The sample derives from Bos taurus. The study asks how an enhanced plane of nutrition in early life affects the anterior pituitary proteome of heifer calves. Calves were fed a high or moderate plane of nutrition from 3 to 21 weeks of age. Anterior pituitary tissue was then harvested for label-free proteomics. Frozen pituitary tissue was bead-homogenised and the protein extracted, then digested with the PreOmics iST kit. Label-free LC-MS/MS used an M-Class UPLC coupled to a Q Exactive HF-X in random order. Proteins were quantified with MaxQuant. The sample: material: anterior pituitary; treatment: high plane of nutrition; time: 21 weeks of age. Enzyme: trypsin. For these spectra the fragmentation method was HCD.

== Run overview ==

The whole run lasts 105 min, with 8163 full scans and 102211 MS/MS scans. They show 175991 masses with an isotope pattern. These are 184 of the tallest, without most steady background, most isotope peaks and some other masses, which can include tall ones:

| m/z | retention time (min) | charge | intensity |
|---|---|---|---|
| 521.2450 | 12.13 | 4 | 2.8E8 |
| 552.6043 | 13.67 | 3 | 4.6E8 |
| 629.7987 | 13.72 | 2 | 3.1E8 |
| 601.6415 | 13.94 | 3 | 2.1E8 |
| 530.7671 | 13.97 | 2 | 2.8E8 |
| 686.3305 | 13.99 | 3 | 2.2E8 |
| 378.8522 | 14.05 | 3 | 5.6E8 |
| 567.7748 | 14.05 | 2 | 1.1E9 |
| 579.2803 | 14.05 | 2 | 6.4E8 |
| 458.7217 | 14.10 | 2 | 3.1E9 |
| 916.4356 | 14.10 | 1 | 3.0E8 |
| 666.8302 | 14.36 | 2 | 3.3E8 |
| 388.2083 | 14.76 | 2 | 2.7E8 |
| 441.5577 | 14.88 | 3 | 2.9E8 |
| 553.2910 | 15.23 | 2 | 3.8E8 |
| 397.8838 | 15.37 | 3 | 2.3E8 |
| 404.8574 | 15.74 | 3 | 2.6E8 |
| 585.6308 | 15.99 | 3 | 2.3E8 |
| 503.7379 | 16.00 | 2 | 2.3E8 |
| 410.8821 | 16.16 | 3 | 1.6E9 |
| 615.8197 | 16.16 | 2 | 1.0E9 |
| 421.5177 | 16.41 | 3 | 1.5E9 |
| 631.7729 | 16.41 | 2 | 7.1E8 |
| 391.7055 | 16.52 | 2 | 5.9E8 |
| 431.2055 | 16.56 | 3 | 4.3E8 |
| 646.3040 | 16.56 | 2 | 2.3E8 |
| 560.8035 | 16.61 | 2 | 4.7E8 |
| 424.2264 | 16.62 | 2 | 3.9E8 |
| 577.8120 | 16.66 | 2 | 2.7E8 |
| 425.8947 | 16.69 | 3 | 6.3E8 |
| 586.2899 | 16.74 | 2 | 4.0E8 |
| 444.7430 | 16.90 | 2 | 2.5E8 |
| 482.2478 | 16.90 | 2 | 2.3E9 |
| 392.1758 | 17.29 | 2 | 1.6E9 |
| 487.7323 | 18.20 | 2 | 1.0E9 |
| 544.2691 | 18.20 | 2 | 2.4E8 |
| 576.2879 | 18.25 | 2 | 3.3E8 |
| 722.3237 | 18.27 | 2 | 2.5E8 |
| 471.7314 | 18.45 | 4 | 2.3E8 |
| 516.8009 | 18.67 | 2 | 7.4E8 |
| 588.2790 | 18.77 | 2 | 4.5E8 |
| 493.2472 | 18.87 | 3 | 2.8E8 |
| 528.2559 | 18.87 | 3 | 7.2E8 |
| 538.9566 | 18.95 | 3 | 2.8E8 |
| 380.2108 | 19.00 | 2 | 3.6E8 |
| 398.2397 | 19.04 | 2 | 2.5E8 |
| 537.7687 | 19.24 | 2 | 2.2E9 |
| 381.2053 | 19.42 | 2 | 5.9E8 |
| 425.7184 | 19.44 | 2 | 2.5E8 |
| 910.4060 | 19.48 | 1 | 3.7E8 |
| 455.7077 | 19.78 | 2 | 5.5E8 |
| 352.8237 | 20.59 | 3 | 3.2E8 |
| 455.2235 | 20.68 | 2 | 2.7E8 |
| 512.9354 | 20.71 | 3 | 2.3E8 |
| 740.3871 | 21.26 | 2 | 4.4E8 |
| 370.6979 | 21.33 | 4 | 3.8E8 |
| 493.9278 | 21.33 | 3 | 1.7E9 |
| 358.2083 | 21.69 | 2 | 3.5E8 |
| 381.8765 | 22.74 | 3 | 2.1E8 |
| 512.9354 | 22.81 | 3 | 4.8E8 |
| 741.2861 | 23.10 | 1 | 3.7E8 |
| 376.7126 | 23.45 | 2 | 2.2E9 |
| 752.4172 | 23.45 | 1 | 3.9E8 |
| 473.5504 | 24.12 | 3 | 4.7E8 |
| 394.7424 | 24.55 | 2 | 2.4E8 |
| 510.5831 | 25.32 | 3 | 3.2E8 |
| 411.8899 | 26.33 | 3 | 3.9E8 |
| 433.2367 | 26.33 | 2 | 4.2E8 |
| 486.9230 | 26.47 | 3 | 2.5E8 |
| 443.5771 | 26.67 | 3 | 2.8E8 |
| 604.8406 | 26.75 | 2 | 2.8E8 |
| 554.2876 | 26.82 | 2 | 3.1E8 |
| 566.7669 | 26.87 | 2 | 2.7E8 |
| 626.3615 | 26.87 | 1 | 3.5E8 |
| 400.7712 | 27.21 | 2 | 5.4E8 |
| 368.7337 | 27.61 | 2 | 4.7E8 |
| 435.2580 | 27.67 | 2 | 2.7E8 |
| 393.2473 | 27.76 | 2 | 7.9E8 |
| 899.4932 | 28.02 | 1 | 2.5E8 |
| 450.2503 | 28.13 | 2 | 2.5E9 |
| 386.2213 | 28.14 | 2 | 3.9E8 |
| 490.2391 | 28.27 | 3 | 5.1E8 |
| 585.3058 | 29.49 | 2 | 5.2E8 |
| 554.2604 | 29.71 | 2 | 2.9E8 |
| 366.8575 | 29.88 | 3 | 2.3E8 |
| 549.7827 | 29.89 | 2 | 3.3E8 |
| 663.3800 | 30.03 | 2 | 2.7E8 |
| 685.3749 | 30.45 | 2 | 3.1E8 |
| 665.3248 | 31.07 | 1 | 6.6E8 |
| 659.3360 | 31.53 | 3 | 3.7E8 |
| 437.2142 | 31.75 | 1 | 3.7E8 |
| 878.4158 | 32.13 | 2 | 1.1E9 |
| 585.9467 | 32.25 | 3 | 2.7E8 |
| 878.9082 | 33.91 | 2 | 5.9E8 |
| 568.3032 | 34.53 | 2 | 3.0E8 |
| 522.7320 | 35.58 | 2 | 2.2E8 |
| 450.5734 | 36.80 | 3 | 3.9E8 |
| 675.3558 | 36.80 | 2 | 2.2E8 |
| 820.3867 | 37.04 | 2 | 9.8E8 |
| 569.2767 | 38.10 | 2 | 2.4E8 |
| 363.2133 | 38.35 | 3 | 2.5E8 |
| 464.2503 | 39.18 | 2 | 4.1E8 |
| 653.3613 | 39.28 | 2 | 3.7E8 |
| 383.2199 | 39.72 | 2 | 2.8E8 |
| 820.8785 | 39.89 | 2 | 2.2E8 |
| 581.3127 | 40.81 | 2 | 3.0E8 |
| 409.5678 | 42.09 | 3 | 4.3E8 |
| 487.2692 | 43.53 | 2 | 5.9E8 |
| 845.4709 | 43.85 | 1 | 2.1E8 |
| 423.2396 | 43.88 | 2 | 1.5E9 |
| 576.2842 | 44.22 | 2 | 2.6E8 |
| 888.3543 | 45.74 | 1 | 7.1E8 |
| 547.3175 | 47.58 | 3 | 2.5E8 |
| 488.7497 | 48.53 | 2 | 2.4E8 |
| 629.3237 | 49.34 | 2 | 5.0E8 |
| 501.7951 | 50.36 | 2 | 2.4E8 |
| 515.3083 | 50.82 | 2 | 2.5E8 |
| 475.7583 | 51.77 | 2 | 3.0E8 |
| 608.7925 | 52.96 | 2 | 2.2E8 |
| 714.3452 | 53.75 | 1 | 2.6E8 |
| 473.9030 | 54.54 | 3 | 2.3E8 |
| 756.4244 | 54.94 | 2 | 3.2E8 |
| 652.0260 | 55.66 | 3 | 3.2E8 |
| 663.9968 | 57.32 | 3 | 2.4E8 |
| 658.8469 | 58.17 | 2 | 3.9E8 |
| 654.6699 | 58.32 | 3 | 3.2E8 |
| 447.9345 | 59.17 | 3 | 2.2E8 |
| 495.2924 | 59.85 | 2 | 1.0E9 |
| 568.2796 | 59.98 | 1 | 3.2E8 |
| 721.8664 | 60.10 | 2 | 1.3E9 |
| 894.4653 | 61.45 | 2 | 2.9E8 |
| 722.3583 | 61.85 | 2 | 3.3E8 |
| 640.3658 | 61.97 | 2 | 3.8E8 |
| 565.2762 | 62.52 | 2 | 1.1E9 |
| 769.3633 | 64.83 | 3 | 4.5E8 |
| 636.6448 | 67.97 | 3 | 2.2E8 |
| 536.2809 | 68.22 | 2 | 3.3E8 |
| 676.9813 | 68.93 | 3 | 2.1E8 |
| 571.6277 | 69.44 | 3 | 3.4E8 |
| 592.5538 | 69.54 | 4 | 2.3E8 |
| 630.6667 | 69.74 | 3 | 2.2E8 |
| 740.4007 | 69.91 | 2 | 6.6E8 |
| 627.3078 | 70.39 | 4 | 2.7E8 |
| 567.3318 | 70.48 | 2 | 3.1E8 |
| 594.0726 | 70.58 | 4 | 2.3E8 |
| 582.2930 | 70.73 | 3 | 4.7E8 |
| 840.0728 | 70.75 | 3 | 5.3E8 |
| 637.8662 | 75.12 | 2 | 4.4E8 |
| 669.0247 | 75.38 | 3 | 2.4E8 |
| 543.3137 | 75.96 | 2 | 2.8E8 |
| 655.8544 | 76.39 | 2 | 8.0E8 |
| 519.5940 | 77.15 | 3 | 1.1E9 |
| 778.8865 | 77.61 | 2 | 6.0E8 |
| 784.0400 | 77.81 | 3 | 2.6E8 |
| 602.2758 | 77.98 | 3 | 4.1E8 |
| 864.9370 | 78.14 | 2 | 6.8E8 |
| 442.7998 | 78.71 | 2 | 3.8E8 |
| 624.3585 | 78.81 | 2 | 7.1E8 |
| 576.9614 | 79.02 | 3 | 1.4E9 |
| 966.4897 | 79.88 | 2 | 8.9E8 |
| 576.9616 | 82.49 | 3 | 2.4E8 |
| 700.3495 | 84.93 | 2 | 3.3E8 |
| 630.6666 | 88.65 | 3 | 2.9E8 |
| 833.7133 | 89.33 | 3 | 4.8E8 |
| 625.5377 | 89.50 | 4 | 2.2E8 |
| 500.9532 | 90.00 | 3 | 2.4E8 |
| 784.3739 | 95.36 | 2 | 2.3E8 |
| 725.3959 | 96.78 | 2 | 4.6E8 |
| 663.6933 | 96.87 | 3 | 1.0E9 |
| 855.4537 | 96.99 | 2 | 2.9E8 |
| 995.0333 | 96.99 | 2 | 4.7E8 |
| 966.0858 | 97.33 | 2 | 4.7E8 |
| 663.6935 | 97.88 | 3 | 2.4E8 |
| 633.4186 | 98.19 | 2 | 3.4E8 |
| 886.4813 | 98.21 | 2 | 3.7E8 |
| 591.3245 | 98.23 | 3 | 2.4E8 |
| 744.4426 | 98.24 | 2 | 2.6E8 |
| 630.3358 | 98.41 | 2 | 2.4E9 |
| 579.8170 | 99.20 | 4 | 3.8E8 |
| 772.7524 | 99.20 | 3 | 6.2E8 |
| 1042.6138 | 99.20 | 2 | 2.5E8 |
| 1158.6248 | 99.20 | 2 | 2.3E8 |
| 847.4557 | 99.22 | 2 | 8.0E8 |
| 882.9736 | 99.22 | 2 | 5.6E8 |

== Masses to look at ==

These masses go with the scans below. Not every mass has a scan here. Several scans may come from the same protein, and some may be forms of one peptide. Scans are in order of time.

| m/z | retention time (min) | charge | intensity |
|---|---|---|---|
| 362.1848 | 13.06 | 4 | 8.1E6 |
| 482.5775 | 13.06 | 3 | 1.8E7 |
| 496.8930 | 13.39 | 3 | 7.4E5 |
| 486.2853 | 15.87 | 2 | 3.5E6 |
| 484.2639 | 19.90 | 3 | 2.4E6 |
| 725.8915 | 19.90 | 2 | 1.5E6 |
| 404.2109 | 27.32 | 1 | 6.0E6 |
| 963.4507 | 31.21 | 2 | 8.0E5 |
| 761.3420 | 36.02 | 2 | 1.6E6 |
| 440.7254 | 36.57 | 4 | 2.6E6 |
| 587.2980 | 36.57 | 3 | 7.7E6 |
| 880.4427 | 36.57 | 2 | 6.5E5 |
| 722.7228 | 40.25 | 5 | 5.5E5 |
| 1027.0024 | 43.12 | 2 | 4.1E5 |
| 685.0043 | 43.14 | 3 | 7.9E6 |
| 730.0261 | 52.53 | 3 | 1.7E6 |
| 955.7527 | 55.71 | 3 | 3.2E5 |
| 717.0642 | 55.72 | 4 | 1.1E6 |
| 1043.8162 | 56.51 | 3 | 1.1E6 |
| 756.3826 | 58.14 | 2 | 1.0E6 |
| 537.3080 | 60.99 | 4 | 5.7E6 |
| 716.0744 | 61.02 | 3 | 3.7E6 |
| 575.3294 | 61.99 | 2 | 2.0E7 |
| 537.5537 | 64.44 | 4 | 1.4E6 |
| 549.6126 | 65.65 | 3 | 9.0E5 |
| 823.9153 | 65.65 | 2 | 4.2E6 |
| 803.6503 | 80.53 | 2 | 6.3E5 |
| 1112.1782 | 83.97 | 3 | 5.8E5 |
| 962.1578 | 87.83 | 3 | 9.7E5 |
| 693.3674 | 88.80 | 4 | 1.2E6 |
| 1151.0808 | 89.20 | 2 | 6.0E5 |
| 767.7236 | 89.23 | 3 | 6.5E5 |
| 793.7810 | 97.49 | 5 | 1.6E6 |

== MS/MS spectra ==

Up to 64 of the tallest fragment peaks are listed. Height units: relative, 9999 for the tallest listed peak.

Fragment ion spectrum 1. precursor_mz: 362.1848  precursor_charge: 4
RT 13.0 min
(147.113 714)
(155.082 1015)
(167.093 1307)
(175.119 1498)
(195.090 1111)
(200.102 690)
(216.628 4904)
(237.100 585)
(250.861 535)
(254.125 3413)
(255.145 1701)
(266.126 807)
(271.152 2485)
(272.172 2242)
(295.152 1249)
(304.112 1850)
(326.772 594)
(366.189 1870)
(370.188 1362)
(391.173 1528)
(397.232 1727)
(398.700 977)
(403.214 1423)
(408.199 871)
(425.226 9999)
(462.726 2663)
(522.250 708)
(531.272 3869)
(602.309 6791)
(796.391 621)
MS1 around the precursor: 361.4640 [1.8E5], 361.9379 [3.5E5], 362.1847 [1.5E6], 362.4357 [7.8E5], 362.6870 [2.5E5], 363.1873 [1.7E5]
Ion assignments: 175.119 = y1+ | 272.172 = y2+ | 403.214 = y3+ | 531.272 = y4+ | 602.309 = y5+ | 370.188 = y6++ | 796.391 = y7+ | 398.700 = y7++ | 462.726 = y9++ | 271.152 = b2+ | 425.226 = b4+ | 255.145 = y2-NH3+ | 254.125 = b2-NH3+ | 408.199 = b4-NH3+ | 397.232 = a4+ | 155.082 = internal PG | 167.093 = internal GH-CO | 195.090 = internal GH | 200.102 = internal AQ | 266.126 = internal AGH
Peptide candidates:
1. NRPGPGAGHAQMPR	very high, 99%

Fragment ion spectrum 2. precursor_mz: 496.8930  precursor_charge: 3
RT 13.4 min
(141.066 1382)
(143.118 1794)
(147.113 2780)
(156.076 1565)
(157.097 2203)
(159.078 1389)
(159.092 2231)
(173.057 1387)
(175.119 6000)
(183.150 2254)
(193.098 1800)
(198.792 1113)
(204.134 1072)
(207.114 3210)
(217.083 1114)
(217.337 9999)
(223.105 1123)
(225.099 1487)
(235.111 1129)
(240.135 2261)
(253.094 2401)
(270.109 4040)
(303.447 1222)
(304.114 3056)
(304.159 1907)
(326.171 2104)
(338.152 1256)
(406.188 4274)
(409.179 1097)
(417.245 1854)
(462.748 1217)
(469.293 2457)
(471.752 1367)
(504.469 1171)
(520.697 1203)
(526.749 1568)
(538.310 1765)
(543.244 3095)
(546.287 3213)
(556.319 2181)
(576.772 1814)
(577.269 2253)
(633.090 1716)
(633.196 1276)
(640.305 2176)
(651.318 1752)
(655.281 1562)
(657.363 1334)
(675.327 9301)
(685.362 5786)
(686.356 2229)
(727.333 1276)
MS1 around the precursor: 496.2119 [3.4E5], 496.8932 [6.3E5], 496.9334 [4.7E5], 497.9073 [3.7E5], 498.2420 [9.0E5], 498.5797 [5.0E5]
Ion assignments: 175.119 = y1+ | 406.188 = y3+ | 543.244 = y4+ | 640.305 = y5+ | 727.333 = y6+ | 526.749 = y9++ | 157.097 = a2+
Peptide candidates:
1. SPDHPLDSPHAC(cam)R	very high, 98%
Likely co-fragmented peptide: RQIASEKEEIER, charge 3, m/z 496.60; its peaks: 304.159 = y2+ | 417.245 = y3+ | 546.287 = y4+ | 556.319 = b5+ | 675.327 = y5+ | 685.362 = b6+

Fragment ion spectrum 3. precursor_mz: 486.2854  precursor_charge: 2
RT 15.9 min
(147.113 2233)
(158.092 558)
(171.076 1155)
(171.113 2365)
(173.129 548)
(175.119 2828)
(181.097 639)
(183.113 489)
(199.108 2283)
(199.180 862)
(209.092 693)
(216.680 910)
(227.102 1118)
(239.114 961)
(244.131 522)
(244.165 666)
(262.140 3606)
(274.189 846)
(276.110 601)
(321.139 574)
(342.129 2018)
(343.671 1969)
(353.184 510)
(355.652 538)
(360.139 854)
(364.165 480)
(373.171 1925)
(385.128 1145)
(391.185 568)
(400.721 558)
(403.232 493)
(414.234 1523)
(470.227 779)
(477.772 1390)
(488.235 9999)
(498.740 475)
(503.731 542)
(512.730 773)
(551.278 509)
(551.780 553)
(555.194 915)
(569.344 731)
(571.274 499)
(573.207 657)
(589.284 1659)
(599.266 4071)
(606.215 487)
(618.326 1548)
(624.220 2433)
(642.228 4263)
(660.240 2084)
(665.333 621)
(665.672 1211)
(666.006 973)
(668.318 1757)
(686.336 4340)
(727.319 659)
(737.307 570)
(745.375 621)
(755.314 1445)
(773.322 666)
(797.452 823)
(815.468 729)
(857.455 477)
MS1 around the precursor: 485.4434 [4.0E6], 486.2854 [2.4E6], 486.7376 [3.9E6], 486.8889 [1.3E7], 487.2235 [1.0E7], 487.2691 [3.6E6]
Ion assignments: 175.119 = y1+ | 403.232 = y3+ | 815.468 = y7+ | 569.344 = b5+ | 797.452 = b7+ | 158.092 = y1-NH3+ | 477.772 = precursor-NH3++
Peptide candidates:
1. RVLAEVER	moderate, 75%
2. another sequence or form	very low, 25%

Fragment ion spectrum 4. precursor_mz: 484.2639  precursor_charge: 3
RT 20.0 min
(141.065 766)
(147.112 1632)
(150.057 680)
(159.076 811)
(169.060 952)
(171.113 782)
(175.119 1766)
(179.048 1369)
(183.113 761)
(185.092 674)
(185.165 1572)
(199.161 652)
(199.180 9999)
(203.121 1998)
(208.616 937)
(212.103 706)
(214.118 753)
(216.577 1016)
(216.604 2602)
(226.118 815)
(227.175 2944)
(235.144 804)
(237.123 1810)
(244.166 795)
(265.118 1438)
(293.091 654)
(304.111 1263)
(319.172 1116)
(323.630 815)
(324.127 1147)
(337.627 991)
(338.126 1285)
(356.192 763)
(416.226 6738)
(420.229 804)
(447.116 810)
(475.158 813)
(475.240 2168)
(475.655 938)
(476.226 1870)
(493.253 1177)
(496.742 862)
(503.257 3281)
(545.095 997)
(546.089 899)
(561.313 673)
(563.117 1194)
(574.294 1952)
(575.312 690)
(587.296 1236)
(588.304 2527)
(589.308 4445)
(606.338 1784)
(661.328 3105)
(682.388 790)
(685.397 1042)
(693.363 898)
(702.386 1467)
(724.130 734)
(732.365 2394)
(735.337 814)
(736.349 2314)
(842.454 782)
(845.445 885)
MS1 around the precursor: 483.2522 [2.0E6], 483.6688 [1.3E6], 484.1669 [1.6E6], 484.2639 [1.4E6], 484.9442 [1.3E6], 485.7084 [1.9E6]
Ion assignments: 175.119 = y1+ | 319.172 = y3+ | 416.226 = y4+ | 208.616 = y4++ | 503.257 = y5+ | 574.294 = y6+ | 661.328 = y7+ | 732.365 = y8+ | 845.445 = y9+ | 356.192 = b3+ | 493.253 = b4+ | 606.338 = b5+ | 475.240 = b4-H2O+ | 476.226 = b4-NH3+ | 589.308 = b5-NH3+ | 702.386 = b6-NH3+
Peptide candidates:
1. QVQHILASASPSGR	very high, 99%

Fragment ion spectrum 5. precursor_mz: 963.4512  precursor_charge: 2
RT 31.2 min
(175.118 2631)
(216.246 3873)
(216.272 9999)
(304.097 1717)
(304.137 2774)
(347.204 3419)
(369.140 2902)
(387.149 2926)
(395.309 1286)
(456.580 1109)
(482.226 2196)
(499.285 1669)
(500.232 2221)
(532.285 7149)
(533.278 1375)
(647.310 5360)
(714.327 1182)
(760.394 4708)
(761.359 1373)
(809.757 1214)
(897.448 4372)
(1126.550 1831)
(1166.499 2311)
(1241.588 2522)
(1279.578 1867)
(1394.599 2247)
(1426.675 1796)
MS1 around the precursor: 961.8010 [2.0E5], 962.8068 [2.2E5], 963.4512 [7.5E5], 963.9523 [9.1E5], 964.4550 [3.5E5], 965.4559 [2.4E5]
Ion assignments: 175.118 = y1+ | 347.204 = y3+ | 532.285 = y5+ | 647.310 = y6+ | 760.394 = y7+ | 897.448 = y8+ | 1126.550 = y10+ | 1241.588 = y11+ | 1426.675 = y13+ | 387.149 = b4+ | 500.232 = b5+ | 1166.499 = b11+ | 1279.578 = b12+ | 1394.599 = b13+ | 761.359 = y14-H2O++ | 369.140 = b4-H2O+ | 482.226 = b5-H2O+
Peptide candidates:
1. (pyro)-QTSSLGQDTQHLDGQATR	very high, 99%

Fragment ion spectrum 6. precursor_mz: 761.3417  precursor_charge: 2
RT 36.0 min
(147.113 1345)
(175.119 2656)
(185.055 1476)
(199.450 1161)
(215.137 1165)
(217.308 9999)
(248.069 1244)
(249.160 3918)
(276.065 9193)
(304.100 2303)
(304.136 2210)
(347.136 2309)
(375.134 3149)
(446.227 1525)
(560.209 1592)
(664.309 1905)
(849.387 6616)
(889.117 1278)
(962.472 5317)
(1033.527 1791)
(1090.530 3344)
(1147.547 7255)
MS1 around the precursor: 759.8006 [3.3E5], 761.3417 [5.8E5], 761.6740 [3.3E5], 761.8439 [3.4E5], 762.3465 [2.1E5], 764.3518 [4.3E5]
Ion assignments: 175.119 = y1+ | 664.309 = y5+ | 849.387 = y7+ | 962.472 = y8+ | 1090.530 = y10+ | 1147.547 = y11+ | 276.065 = b2+ | 375.134 = b3+ | 560.209 = b6+ | 248.069 = a2+ | 347.136 = a3+
Peptide candidates:
1. C(cam)DVGGALGQSC(cam)ELR	very high, 99%

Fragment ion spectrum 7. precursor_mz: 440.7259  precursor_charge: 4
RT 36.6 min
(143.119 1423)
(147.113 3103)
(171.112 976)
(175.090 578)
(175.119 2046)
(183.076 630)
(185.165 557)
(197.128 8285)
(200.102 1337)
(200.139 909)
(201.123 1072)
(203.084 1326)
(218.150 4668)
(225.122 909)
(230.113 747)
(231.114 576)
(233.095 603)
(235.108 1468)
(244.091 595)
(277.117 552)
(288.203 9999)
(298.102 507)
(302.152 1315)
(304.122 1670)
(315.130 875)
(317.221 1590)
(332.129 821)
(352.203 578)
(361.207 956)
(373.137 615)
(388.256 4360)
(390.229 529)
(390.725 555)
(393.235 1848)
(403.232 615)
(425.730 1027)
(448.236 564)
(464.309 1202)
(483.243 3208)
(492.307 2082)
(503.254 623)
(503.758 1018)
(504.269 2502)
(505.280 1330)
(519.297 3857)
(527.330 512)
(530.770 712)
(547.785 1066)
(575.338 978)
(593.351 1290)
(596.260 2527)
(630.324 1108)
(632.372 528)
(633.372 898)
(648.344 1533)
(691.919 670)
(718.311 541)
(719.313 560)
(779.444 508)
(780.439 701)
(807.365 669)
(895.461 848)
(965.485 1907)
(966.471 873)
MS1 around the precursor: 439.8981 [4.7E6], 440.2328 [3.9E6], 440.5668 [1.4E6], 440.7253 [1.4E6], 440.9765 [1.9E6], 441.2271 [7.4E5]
Ion assignments: 147.113 = y1+ | 218.150 = y2+ | 317.221 = y3+ | 388.256 = y4+ | 519.297 = y5+ | 648.344 = y6+ | 393.235 = b3+ | 492.307 = b4+ | 593.351 = b5+ | 361.207 = b6++ | 425.730 = b7++ | 965.485 = b8+ | 483.243 = b8++ | 200.139 = y2-H2O+ | 201.123 = y2-NH3+ | 630.324 = y6-H2O+ | 575.338 = b5-H2O+ | 352.203 = b6-H2O++ | 464.309 = a4+ | 302.152 = internal MAV | 332.129 = internal EMA | 373.137 = internal QED
Peptide candidates:
1. RVHVTQEDFEMAVAK	very high, 99%

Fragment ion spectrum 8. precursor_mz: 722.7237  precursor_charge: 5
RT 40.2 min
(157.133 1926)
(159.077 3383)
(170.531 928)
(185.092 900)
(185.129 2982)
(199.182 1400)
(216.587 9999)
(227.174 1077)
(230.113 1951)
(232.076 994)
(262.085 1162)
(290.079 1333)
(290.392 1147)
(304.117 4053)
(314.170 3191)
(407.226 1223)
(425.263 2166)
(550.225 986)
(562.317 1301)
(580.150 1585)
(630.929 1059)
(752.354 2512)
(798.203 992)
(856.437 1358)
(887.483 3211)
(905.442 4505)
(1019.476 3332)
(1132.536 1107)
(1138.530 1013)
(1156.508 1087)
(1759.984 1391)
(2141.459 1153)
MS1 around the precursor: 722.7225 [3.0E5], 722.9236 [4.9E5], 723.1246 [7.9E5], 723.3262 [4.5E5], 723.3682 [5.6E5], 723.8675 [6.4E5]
Ion assignments: 425.263 = y3+ | 562.317 = y4+ | 887.483 = y7+ | 856.437 = y14++ | 1138.530 = y19++ | 159.077 = b2+ | 230.113 = b3+
Peptide candidates:
1. TGAC(cam)MC(cam)RPNTQGSTC(cam)SEPAQDHYLPDLHHLR	low, 60%
2. another sequence or form	low, 40%
Likely co-fragmented peptide: AIEINPDSAQPYK, charge 2, m/z 723.37; its peaks: 185.129 = b2+ | 314.170 = b3+ | 407.226 = y3+ | 905.442 = y8+ | 1019.476 = y9+

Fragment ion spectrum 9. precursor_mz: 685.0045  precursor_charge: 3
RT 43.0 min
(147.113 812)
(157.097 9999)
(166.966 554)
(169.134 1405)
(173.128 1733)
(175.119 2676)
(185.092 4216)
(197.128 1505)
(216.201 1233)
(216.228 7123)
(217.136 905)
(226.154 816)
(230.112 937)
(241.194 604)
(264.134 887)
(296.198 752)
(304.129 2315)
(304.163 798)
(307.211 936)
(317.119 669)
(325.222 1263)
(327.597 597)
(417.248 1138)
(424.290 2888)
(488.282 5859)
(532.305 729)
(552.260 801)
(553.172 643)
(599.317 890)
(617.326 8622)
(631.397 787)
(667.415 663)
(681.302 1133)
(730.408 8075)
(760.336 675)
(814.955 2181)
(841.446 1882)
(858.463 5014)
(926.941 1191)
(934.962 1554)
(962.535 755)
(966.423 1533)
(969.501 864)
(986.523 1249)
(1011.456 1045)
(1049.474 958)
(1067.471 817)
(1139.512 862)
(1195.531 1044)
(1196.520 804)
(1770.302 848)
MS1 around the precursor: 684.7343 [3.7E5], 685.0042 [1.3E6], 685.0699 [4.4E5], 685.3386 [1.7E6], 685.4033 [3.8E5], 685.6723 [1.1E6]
Ion assignments: 175.119 = y1+ | 304.163 = y2+ | 417.248 = y3+ | 488.282 = y4+ | 617.326 = y5+ | 730.408 = y6+ | 858.463 = y7+ | 986.523 = y8+ | 934.962 = y16++ | 185.092 = b2+ | 966.423 = b9+ | 1067.471 = b10+ | 1195.531 = b11+ | 599.317 = y5-H2O+ | 841.446 = y7-NH3+ | 969.501 = y8-NH3+ | 264.134 = b3-H2O+ | 1049.474 = b10-H2O+ | 157.097 = a2+ | 230.112 = internal TQ | 552.260 = internal PGPHY | 681.302 = internal PGPHYE
Peptide candidates:
1. SPPGPHYETTQQLEALER	very high, 99%

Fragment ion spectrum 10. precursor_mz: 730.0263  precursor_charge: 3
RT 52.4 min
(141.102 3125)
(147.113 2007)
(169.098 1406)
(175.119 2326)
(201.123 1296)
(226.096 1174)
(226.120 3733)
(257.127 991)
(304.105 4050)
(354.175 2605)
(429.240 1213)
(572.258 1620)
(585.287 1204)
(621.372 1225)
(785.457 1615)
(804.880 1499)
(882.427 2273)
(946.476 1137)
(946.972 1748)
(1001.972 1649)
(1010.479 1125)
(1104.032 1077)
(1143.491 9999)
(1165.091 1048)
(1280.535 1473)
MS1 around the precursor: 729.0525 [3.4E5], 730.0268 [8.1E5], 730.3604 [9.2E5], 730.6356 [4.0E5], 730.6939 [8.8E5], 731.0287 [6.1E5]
Ion assignments: 175.119 = y1+ | 1143.491 = y9+ | 572.258 = y9++ | 1280.535 = y10+ | 882.427 = y15++ | 946.476 = y16++ | 1010.479 = y17++ | 169.098 = b2+ | 1001.972 = y17-NH3++ | 141.102 = a2+ | 226.120 = internal PQ | 354.175 = internal PQQ | 946.972 = y16++ isotope
Peptide candidates:
1. APQQGVLTLHPC(cam)SYSTLC(cam)R	high, 90%

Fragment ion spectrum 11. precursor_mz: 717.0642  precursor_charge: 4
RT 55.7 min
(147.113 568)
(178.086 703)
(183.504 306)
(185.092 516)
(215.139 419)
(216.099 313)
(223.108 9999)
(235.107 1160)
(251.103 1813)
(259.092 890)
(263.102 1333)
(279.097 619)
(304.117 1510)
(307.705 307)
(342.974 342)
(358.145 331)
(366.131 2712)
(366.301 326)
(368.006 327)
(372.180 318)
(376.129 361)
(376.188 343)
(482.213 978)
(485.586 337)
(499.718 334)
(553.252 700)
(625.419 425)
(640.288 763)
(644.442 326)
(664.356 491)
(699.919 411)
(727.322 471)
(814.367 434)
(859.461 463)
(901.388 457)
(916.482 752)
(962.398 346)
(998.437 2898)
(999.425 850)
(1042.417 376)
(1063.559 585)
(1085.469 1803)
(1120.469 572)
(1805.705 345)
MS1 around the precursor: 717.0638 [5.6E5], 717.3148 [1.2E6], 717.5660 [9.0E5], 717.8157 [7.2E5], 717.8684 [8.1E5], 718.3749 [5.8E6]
Ion assignments: 482.213 = y3+ | 553.252 = y4+ | 640.288 = y5+ | 727.322 = y6+ | 814.367 = y7+ | 901.388 = y8+ | 998.437 = y9+ | 499.718 = y9++ | 1085.469 = y10+ | 1120.469 = y20++ | 251.103 = b2+ | 366.131 = b3+ | 223.108 = a2+ | 185.092 = internal SP | 216.099 = internal SQ | 235.107 = internal DF-CO | 263.102 = internal DF | 279.097 = internal YD | 376.129 = internal SQC(cam) | 376.188 = internal DFI
Peptide candidates:
1. SYDFISQC(cam)ATHGYHISPSSSSAFC(cam)R	high, 90%

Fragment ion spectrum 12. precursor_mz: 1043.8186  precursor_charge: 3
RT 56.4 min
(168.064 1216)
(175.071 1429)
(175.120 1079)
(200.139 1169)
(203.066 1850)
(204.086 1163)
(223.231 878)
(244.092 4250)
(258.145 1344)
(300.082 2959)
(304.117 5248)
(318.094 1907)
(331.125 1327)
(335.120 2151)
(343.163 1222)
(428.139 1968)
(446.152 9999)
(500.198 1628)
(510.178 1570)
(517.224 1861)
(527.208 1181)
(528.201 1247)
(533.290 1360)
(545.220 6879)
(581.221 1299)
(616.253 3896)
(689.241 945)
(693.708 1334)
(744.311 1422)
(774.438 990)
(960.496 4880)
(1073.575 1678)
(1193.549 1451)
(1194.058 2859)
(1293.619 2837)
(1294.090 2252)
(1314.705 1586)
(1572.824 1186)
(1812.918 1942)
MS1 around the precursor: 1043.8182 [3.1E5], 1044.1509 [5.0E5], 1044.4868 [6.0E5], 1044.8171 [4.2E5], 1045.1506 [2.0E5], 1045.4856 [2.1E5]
Ion assignments: 533.290 = y4+ | 774.438 = y6+ | 960.496 = y8+ | 1073.575 = y9+ | 1314.705 = y11+ | 1572.824 = y13+ | 1193.549 = y22++ | 203.066 = b2+ | 318.094 = b3+ | 446.152 = b4+ | 545.220 = b5+ | 616.253 = b6+ | 744.311 = b7+ | 258.145 = y2-H2O+ | 300.082 = b3-H2O+ | 428.139 = b4-H2O+ | 527.208 = b5-H2O+ | 528.201 = b5-NH3+ | 175.071 = a2+ | 517.224 = a5+ | 244.092 = internal DQ | 331.125 = internal SDQ | 343.163 = internal DQV | 1194.058 = y22++ isotope
Peptide candidates:
1. DSDQVAQGDGEESPAAEEQLLGEQIKEEK	high, 90%

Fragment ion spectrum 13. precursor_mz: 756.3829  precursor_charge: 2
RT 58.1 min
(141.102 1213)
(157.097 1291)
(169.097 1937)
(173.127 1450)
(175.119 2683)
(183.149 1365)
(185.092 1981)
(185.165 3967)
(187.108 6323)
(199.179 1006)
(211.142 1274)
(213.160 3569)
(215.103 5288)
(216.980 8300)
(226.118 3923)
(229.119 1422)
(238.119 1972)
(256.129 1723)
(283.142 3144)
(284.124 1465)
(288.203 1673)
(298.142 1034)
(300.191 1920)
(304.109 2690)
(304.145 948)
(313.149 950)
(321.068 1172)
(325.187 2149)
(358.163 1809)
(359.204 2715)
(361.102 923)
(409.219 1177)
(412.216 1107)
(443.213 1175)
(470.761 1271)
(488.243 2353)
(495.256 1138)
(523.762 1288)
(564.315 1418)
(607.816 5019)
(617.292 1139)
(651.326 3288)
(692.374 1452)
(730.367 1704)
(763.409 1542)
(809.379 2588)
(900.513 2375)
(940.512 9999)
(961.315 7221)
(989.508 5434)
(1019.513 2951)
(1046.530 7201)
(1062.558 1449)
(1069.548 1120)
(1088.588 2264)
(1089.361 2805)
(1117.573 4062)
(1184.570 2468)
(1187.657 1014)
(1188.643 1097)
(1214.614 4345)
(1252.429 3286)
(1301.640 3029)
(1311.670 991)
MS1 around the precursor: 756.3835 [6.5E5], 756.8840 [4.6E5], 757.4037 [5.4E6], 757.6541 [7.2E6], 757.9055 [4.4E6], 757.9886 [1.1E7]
Ion assignments: 175.119 = y1+ | 359.204 = y3+ | 488.243 = y4+ | 617.292 = y5+ | 730.367 = y6+ | 940.512 = y8+ | 470.761 = y8++ | 1069.548 = y9+ | 1184.570 = y10+ | 215.103 = b2+ | 443.213 = b4+ | 187.108 = a2+ | 300.191 = a3+ | 358.163 = internal IDE
Peptide candidates:
1. DVIDEPILEEPSR	very high, 99%

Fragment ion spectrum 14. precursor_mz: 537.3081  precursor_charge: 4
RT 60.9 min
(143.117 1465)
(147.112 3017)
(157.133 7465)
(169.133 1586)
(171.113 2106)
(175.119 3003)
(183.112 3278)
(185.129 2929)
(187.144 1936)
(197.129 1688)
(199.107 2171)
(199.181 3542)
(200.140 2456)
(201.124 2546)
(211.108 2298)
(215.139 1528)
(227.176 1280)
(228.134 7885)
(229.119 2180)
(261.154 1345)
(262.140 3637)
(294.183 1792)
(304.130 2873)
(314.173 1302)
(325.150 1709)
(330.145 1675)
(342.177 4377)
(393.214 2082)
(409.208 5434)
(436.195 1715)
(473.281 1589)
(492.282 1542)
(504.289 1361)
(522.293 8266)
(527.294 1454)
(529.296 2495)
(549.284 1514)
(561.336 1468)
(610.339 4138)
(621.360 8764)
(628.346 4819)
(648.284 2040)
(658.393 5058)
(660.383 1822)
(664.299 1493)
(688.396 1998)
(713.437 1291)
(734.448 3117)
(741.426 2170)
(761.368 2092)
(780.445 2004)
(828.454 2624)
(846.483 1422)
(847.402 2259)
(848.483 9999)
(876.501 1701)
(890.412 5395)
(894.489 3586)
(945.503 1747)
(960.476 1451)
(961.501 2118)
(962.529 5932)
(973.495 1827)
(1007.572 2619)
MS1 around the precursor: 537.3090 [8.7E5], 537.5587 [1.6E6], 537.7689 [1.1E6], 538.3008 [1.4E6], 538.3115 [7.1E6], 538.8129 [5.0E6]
Ion assignments: 175.119 = y1+ | 473.281 = y4+ | 610.339 = y5+ | 780.445 = y7+ | 894.489 = y8+ | 1007.572 = y9+ | 504.289 = y9++ | 527.294 = b4+ | 628.346 = b5+ | 741.426 = b6+ | 828.454 = b7+
Peptide candidates:
1. LREQTLSPTIINGLHNIAR	very high, 99%

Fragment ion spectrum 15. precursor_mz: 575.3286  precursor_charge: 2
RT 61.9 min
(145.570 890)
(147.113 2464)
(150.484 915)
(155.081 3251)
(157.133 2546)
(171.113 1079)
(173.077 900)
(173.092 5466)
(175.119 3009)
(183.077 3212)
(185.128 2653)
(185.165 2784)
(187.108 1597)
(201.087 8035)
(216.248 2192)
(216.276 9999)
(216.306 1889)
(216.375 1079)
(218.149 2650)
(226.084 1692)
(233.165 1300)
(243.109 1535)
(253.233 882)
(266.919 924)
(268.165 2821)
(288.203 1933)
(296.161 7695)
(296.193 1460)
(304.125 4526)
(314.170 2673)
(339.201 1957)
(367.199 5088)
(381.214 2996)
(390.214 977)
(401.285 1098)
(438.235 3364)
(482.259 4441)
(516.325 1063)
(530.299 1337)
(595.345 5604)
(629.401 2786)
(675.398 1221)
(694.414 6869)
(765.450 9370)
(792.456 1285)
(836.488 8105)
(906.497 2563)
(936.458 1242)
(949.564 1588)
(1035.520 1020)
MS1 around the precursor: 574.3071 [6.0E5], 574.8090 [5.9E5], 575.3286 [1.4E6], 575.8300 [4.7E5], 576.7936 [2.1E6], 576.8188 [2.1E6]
Ion assignments: 147.113 = y1+ | 218.149 = y2+ | 381.214 = y3+ | 482.259 = y4+ | 595.345 = y5+ | 694.414 = y6+ | 765.450 = y7+ | 836.488 = y8+ | 949.564 = y9+ | 201.087 = b2+ | 314.170 = b3+ | 339.201 = y6-NH3++ | 183.077 = b2-H2O+ | 296.161 = b3-H2O+ | 367.199 = b4-H2O+ | 438.235 = b5-H2O+ | 173.092 = a2+ | 157.133 = internal AL-CO | 171.113 = internal AV | 185.128 = internal AL
Peptide candidates:
1. EALAAVLTYAK	very high, 99%

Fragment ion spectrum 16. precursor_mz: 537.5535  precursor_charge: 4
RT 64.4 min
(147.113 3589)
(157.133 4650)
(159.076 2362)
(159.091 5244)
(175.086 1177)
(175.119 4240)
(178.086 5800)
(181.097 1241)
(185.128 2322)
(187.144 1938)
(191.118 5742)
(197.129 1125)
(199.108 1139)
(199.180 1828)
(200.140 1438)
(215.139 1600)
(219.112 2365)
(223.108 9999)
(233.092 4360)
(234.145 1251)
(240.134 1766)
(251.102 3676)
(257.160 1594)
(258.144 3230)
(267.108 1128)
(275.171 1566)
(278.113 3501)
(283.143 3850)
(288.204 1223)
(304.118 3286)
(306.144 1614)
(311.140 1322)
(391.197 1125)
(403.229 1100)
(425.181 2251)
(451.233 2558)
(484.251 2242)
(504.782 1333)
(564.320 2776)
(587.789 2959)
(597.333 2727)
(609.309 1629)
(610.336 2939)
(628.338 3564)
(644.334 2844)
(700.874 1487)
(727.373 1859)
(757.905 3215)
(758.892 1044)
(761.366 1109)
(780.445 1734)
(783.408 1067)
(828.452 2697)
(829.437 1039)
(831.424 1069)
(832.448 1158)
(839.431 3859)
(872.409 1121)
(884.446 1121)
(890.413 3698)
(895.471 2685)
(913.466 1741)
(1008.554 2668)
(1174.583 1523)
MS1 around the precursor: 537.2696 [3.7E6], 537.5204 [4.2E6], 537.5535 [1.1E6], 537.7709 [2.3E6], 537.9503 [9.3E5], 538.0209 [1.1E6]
Relative to scan 14, the neutral mass is about 0.98 Da heavier. Shared peaks include scan 14's b5+, b7+, y1+, y5+ and y7+. Moved by the same mass, divided by the ion's charge: scan 14's y8+ to 895.471, y9+ to 1008.554, y9++ to 504.782.
Ion assignments: 175.119 = y1+ | 610.336 = y5+ | 780.445 = y7+ | 895.471 = y8+ | 1008.554 = y9+ | 504.782 = y9++ | 628.338 = b5+ | 828.452 = b7+ | 191.118 = b3-H2O++ | 829.437 = b15-NH3++
Peptide candidates:
1. LREQTLSPTIIN(deam)GLHNIAR	high, 90%

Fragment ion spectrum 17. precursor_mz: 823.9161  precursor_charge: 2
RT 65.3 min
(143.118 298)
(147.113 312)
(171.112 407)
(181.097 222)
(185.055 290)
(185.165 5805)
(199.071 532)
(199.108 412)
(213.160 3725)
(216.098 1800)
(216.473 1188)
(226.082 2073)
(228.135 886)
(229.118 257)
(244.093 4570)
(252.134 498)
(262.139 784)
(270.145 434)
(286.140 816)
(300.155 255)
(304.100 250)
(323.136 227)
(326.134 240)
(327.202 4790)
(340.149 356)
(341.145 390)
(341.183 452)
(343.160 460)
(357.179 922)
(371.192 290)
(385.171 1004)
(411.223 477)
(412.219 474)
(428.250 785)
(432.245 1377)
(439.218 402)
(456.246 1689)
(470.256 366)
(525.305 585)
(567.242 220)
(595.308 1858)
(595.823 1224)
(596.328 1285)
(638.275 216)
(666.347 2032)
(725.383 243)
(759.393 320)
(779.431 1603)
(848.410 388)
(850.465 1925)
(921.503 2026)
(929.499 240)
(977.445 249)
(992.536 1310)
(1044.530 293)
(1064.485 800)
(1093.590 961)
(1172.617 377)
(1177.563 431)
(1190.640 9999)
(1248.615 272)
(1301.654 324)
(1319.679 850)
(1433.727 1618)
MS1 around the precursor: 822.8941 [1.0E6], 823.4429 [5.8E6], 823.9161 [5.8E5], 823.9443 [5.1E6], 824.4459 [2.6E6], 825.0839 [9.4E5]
Ion assignments: 848.410 = y7+ | 977.445 = y8+ | 1064.485 = y9+ | 1177.563 = y10+ | 1248.615 = y11+ | 171.112 = b2+ | 286.140 = b3+ | 470.256 = b5+ | 143.118 = a2+
Peptide candidates:
1. AVDLALSELESQTDR	high, 90%
Likely co-fragmented peptide: VINEPTAAALAYGLDK, charge 2, m/z 823.44; its peaks: 147.113 = y1+ | 213.160 = b2+ | 262.139 = y2+ | 327.202 = b3+ | 432.245 = y4+ | 456.246 = b4+ | 595.308 = y5+ | 666.347 = y6+ | 725.383 = b7+ | 779.431 = y7+ | 850.465 = y8+ | 921.503 = y9+ | 992.536 = y10+ | 1093.590 = y11+ | 1190.640 = y12+ | 1319.679 = y13+ | 1433.727 = y14+

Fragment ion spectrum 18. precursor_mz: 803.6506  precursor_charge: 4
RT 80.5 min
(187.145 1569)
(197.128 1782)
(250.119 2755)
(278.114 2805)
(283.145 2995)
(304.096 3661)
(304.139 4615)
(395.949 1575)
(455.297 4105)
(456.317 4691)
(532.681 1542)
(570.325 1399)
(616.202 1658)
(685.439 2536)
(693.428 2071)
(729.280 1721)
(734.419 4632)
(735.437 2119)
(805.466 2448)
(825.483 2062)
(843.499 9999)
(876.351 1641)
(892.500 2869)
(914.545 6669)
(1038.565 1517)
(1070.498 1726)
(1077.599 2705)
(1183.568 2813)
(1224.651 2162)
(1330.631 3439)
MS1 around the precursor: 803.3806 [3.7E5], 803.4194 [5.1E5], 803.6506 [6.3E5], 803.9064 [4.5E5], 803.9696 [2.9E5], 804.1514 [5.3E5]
Ion assignments: 456.317 = y4+ | 734.419 = y6+ | 805.466 = y7+ | 892.500 = y8+ | 278.114 = b2+ | 570.325 = y5-NH3+ | 250.119 = a2+
Peptide candidates:
1. NYSEGLTIHTHIVSTSNFSETSAFMPVLK picked at isotope +1	low, 60%
2. another sequence or form	low, 40%

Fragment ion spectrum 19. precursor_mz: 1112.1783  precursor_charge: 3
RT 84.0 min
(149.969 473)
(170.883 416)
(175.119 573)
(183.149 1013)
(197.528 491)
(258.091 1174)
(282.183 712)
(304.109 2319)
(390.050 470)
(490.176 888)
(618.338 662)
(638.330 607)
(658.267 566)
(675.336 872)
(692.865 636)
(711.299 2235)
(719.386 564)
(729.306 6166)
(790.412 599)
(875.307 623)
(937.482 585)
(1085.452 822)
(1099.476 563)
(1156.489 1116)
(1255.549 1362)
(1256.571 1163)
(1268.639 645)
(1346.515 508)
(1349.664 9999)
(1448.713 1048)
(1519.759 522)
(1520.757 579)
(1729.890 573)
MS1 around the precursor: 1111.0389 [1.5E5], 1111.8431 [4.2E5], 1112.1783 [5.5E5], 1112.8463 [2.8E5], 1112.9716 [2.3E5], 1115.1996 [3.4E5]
Ion assignments: 175.119 = y1+ | 618.338 = y5+ | 719.386 = y6+ | 790.412 = y7+ | 937.482 = y8+ | 1349.664 = y12+ | 675.336 = y12++ | 1448.713 = y13+ | 1519.759 = y14+ | 1729.890 = y16+ | 490.176 = b5+ | 658.267 = b7+ | 729.306 = b8+ | 1099.476 = b11+ | 1346.515 = b13+ | 711.299 = b8-H2O+ | 258.091 = internal PC(cam) | 282.183 = internal PLA | 638.330 = internal PC(cam)PLAV | 1520.757 = y14+ isotope
Peptide candidates:
1. TGSEDPAAPC(cam)ISC(cam)PC(cam)PLAVPSNNFATGC(cam)ILR picked at isotope +2	high, 90%

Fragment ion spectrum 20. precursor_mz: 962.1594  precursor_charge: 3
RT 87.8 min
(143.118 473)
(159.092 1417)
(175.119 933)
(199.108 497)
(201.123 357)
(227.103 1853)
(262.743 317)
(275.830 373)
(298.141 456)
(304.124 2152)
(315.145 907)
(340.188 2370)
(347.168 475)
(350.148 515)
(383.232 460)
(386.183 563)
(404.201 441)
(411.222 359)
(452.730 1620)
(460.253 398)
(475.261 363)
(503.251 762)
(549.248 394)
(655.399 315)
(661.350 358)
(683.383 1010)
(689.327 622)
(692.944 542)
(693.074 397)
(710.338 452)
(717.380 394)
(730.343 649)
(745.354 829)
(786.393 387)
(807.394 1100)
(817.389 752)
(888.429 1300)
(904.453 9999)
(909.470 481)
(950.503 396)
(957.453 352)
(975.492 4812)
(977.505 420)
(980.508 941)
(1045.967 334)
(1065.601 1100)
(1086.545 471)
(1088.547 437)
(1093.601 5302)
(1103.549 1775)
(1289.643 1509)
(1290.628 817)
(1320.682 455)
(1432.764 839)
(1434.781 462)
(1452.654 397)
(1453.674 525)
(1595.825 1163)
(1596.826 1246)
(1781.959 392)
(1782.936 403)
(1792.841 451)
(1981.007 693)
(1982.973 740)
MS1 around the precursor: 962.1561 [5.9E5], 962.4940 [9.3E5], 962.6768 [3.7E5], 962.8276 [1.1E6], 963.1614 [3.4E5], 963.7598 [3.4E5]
Ion assignments: 175.119 = y1+ | 347.168 = y3+ | 460.253 = y4+ | 710.338 = y6+ | 807.394 = y7+ | 404.201 = y7++ | 904.453 = y8+ | 452.730 = y8++ | 975.492 = y9+ | 1103.549 = y10+ | 1289.643 = y11+ | 683.383 = b6+ | 909.470 = b8+ | 980.508 = b9+ | 1093.601 = b10+ | 1432.764 = b13+ | 1595.825 = b14+ | 1981.007 = b17+ | 1065.601 = a10+ | 199.108 = internal PE-CO | 227.103 = internal PE | 298.141 = internal PEA | 315.145 = internal WQ | 340.188 = internal IPE | 350.148 = internal YW | 386.183 = internal WQA | 411.222 = internal PEAI | 503.251 = internal PELY | 549.248 = internal YWQA | 689.327 = internal PELYW | 817.389 = internal PELYWQ | 159.092 = W immonium | 1596.826 = b14+ isotope
Peptide candidates:
1. ADLQRVPEAIPELYWQAPPSYLGDR	very high, 99%

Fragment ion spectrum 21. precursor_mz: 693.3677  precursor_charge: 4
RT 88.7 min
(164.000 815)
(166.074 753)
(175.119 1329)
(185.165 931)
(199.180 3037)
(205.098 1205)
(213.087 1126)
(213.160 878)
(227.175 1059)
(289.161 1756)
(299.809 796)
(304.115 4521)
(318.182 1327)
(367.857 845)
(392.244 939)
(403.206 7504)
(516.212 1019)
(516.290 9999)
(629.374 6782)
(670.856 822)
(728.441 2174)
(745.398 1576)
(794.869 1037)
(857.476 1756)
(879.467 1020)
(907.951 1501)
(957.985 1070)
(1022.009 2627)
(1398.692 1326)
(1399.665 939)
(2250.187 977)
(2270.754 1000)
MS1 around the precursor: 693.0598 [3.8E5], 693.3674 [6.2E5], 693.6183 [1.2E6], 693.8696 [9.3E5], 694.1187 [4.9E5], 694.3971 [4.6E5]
Ion assignments: 175.119 = y1+ | 289.161 = y3+ | 403.206 = y4+ | 516.290 = y5+ | 629.374 = y6+ | 728.441 = y7+ | 857.476 = y8+ | 745.398 = b6+ | 1398.692 = b12+ | 907.951 = b16++ | 1022.009 = b18++ | 185.165 = internal VL-CO | 199.180 = internal LL-CO | 213.160 = internal VL | 227.175 = internal LL | 318.182 = internal FAV
Peptide candidates:
1. YAFLLHGYQPAHPTFAVEVLINGGR	high, 90%

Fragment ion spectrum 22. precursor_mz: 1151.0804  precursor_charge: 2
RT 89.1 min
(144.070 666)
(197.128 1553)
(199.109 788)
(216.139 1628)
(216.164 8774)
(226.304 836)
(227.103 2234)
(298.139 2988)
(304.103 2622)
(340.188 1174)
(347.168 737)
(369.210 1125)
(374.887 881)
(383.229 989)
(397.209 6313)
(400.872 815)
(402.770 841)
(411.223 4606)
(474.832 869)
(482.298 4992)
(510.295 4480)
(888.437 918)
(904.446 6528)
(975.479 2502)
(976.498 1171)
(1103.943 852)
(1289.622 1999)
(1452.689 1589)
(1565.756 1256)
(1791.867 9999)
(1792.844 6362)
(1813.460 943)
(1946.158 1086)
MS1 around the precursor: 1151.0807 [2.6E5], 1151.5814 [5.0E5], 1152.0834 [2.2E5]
Against scan 20, the neutral mass is about 583.31 Da lighter. Shared peaks include scan 20's y3+, y8+, y9+ and y11+. Moved by the same mass: that scan's b10+ to 510.295 (b5+ here).
Ion assignments: 347.168 = y3+ | 904.446 = y8+ | 975.479 = y9+ | 1289.622 = y11+ | 1452.689 = y12+ | 1565.756 = y13+ | 1791.867 = y15+ | 197.128 = b2+ | 397.209 = b4+ | 510.295 = b5+ | 369.210 = a4+ | 482.298 = a5+ | 199.109 = internal PE-CO | 227.103 = internal PE | 298.139 = internal PEA | 340.188 = internal IPE | 411.223 = internal PEAI
Peptide candidates:
1. VPEAIPELYWQAPPSYLGDR	high, 90%

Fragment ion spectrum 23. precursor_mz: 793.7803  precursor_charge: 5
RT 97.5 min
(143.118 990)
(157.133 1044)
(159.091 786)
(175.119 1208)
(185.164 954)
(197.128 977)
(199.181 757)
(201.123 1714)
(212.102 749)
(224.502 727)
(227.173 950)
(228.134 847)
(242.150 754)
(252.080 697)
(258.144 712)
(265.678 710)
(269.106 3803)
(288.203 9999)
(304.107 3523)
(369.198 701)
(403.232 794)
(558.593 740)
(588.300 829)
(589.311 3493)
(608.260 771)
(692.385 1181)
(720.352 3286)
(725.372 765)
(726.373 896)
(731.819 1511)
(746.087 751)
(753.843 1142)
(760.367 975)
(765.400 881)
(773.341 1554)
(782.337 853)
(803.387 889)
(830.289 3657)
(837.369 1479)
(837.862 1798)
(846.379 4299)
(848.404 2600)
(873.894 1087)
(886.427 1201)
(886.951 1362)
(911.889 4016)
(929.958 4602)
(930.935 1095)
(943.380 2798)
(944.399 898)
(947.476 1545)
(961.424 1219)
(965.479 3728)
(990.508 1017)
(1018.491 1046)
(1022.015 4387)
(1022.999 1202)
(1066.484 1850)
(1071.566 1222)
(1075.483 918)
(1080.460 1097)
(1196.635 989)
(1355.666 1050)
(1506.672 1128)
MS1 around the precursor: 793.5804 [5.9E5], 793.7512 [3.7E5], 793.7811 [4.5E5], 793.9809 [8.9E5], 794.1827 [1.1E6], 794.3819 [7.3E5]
Ion assignments: 175.119 = y1+ | 288.203 = y2+ | 403.232 = y3+ | 589.311 = y4+ | 720.352 = y5+ | 848.404 = y6+ | 947.476 = y7+ | 886.427 = y14++ | 929.958 = y15++ | 965.479 = y16++ | 1022.015 = y17++ | 1071.566 = y18++ | 269.106 = b2+ | 943.380 = b8+ | 1080.460 = b9+ | 731.819 = b13++ | 782.337 = b14++ | 846.379 = b15++ | 911.889 = b16++ | 608.260 = b16+++ | 961.424 = b17++ | 773.341 = b14-H2O++ | 837.369 = b15-H2O++ | 837.862 = b15-NH3++ | 197.128 = internal PV | 228.134 = internal VQ | 242.150 = internal GLA | 258.144 = internal SGL | 159.091 = W immonium
Peptide candidates:
1. MHC(cam)SGLAWHPDVATQMVLASEDDRLPVVQMWDLR picked at isotope +1	very high, 99%

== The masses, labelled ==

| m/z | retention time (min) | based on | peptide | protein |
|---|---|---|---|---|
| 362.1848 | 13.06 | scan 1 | NRPGPGAGHAQMPR | SEC31A |
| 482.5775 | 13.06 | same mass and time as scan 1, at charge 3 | NRPGPGAGHAQMPR | SEC31A |
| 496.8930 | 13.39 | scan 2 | SPDHPLDSPHAC(cam)R | LAMA5 |
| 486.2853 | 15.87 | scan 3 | RVLAEVER (uncertain) | LAMA5, if the peptide is right |
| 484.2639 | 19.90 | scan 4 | QVQHILASASPSGR | SEC31A |
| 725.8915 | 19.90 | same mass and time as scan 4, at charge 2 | QVQHILASASPSGR | SEC31A |
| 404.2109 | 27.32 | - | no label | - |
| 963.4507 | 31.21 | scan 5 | (pyro)-QTSSLGQDTQHLDGQATR | LAMA5 |
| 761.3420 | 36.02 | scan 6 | C(cam)DVGGALGQSC(cam)ELR | LAMA5 |
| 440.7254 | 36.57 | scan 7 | RVHVTQEDFEMAVAK | PSMC5 |
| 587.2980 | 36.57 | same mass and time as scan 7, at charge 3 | RVHVTQEDFEMAVAK | PSMC5 |
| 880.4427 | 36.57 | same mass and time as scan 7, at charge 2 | RVHVTQEDFEMAVAK | PSMC5 |
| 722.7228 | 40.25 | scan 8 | TGAC(cam)MC(cam)RPNTQGSTC(cam)SEPAQDHYLPDLHHLR (uncertain) | LAMA5, if the peptide is right |
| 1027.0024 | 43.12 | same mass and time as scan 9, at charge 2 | SPPGPHYETTQQLEALER | LAMA5 |
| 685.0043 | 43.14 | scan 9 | SPPGPHYETTQQLEALER | LAMA5 |
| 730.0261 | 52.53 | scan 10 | APQQGVLTLHPC(cam)SYSTLC(cam)R | LAMA5 |
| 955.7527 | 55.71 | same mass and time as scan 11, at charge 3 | SYDFISQC(cam)ATHGYHISPSSSSAFC(cam)R | LAMA5 |
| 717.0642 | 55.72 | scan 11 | SYDFISQC(cam)ATHGYHISPSSSSAFC(cam)R | LAMA5 |
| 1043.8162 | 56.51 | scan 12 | DSDQVAQGDGEESPAAEEQLLGEQIKEEK | SEC31A |
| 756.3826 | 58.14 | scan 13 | DVIDEPILEEPSR | RAD21 |
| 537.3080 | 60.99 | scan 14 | LREQTLSPTIINGLHNIAR | SEC31A |
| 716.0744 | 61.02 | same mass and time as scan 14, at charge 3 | LREQTLSPTIINGLHNIAR | SEC31A |
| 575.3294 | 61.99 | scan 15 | EALAAVLTYAK | SEC31A |
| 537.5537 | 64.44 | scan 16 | LREQTLSPTIIN(deam)GLHNIAR | SEC31A |
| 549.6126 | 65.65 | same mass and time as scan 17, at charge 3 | AVDLALSELESQTDR | LAMA5 |
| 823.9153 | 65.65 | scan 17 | AVDLALSELESQTDR | LAMA5 |
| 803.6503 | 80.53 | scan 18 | NYSEGLTIHTHIVSTSNFSETSAFMPVLK picked at isotope +1 (uncertain) | SEC31A, if the peptide is right |
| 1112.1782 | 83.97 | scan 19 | TGSEDPAAPC(cam)ISC(cam)PC(cam)PLAVPSNNFATGC(cam)ILR picked at isotope +2 | LAMA5 |
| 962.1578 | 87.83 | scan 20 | ADLQRVPEAIPELYWQAPPSYLGDR | LAMA5 |
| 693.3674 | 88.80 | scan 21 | YAFLLHGYQPAHPTFAVEVLINGGR | LAMA5 |
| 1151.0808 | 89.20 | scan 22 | VPEAIPELYWQAPPSYLGDR | LAMA5 |
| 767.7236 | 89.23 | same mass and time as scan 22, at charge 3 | VPEAIPELYWQAPPSYLGDR | LAMA5 |
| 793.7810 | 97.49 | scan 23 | MHC(cam)SGLAWHPDVATQMVLASEDDRLPVVQMWDLR picked at isotope +1 | SEC31A |

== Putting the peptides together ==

- Scans 1, 4, 12, 14, 15, 16 and 23: 6 peptides of Protein transport protein Sec31A (SEC31A, A0AAA9SZZ0). These scans cover residues 179-192, 214-247, 520-548, 651-661, 813-826 and 1190-1208 of its 1253 residues. Scan 18 may belong here too.
- Scans 2, 5, 6, 9, 10, 11, 17, 19, 20, 21 and 22: 11 peptides of Laminin subunit alpha-5 (LAMA5, A0A3Q1MA79). These scans cover residues 409-421, 826-839, 1129-1147, 1294-1318, 1392-1416, 1670-1694, 1892-1922, 2212-2247 and 2275-2289 of its 3686 residues. Scans 3 and 8 may belong here too.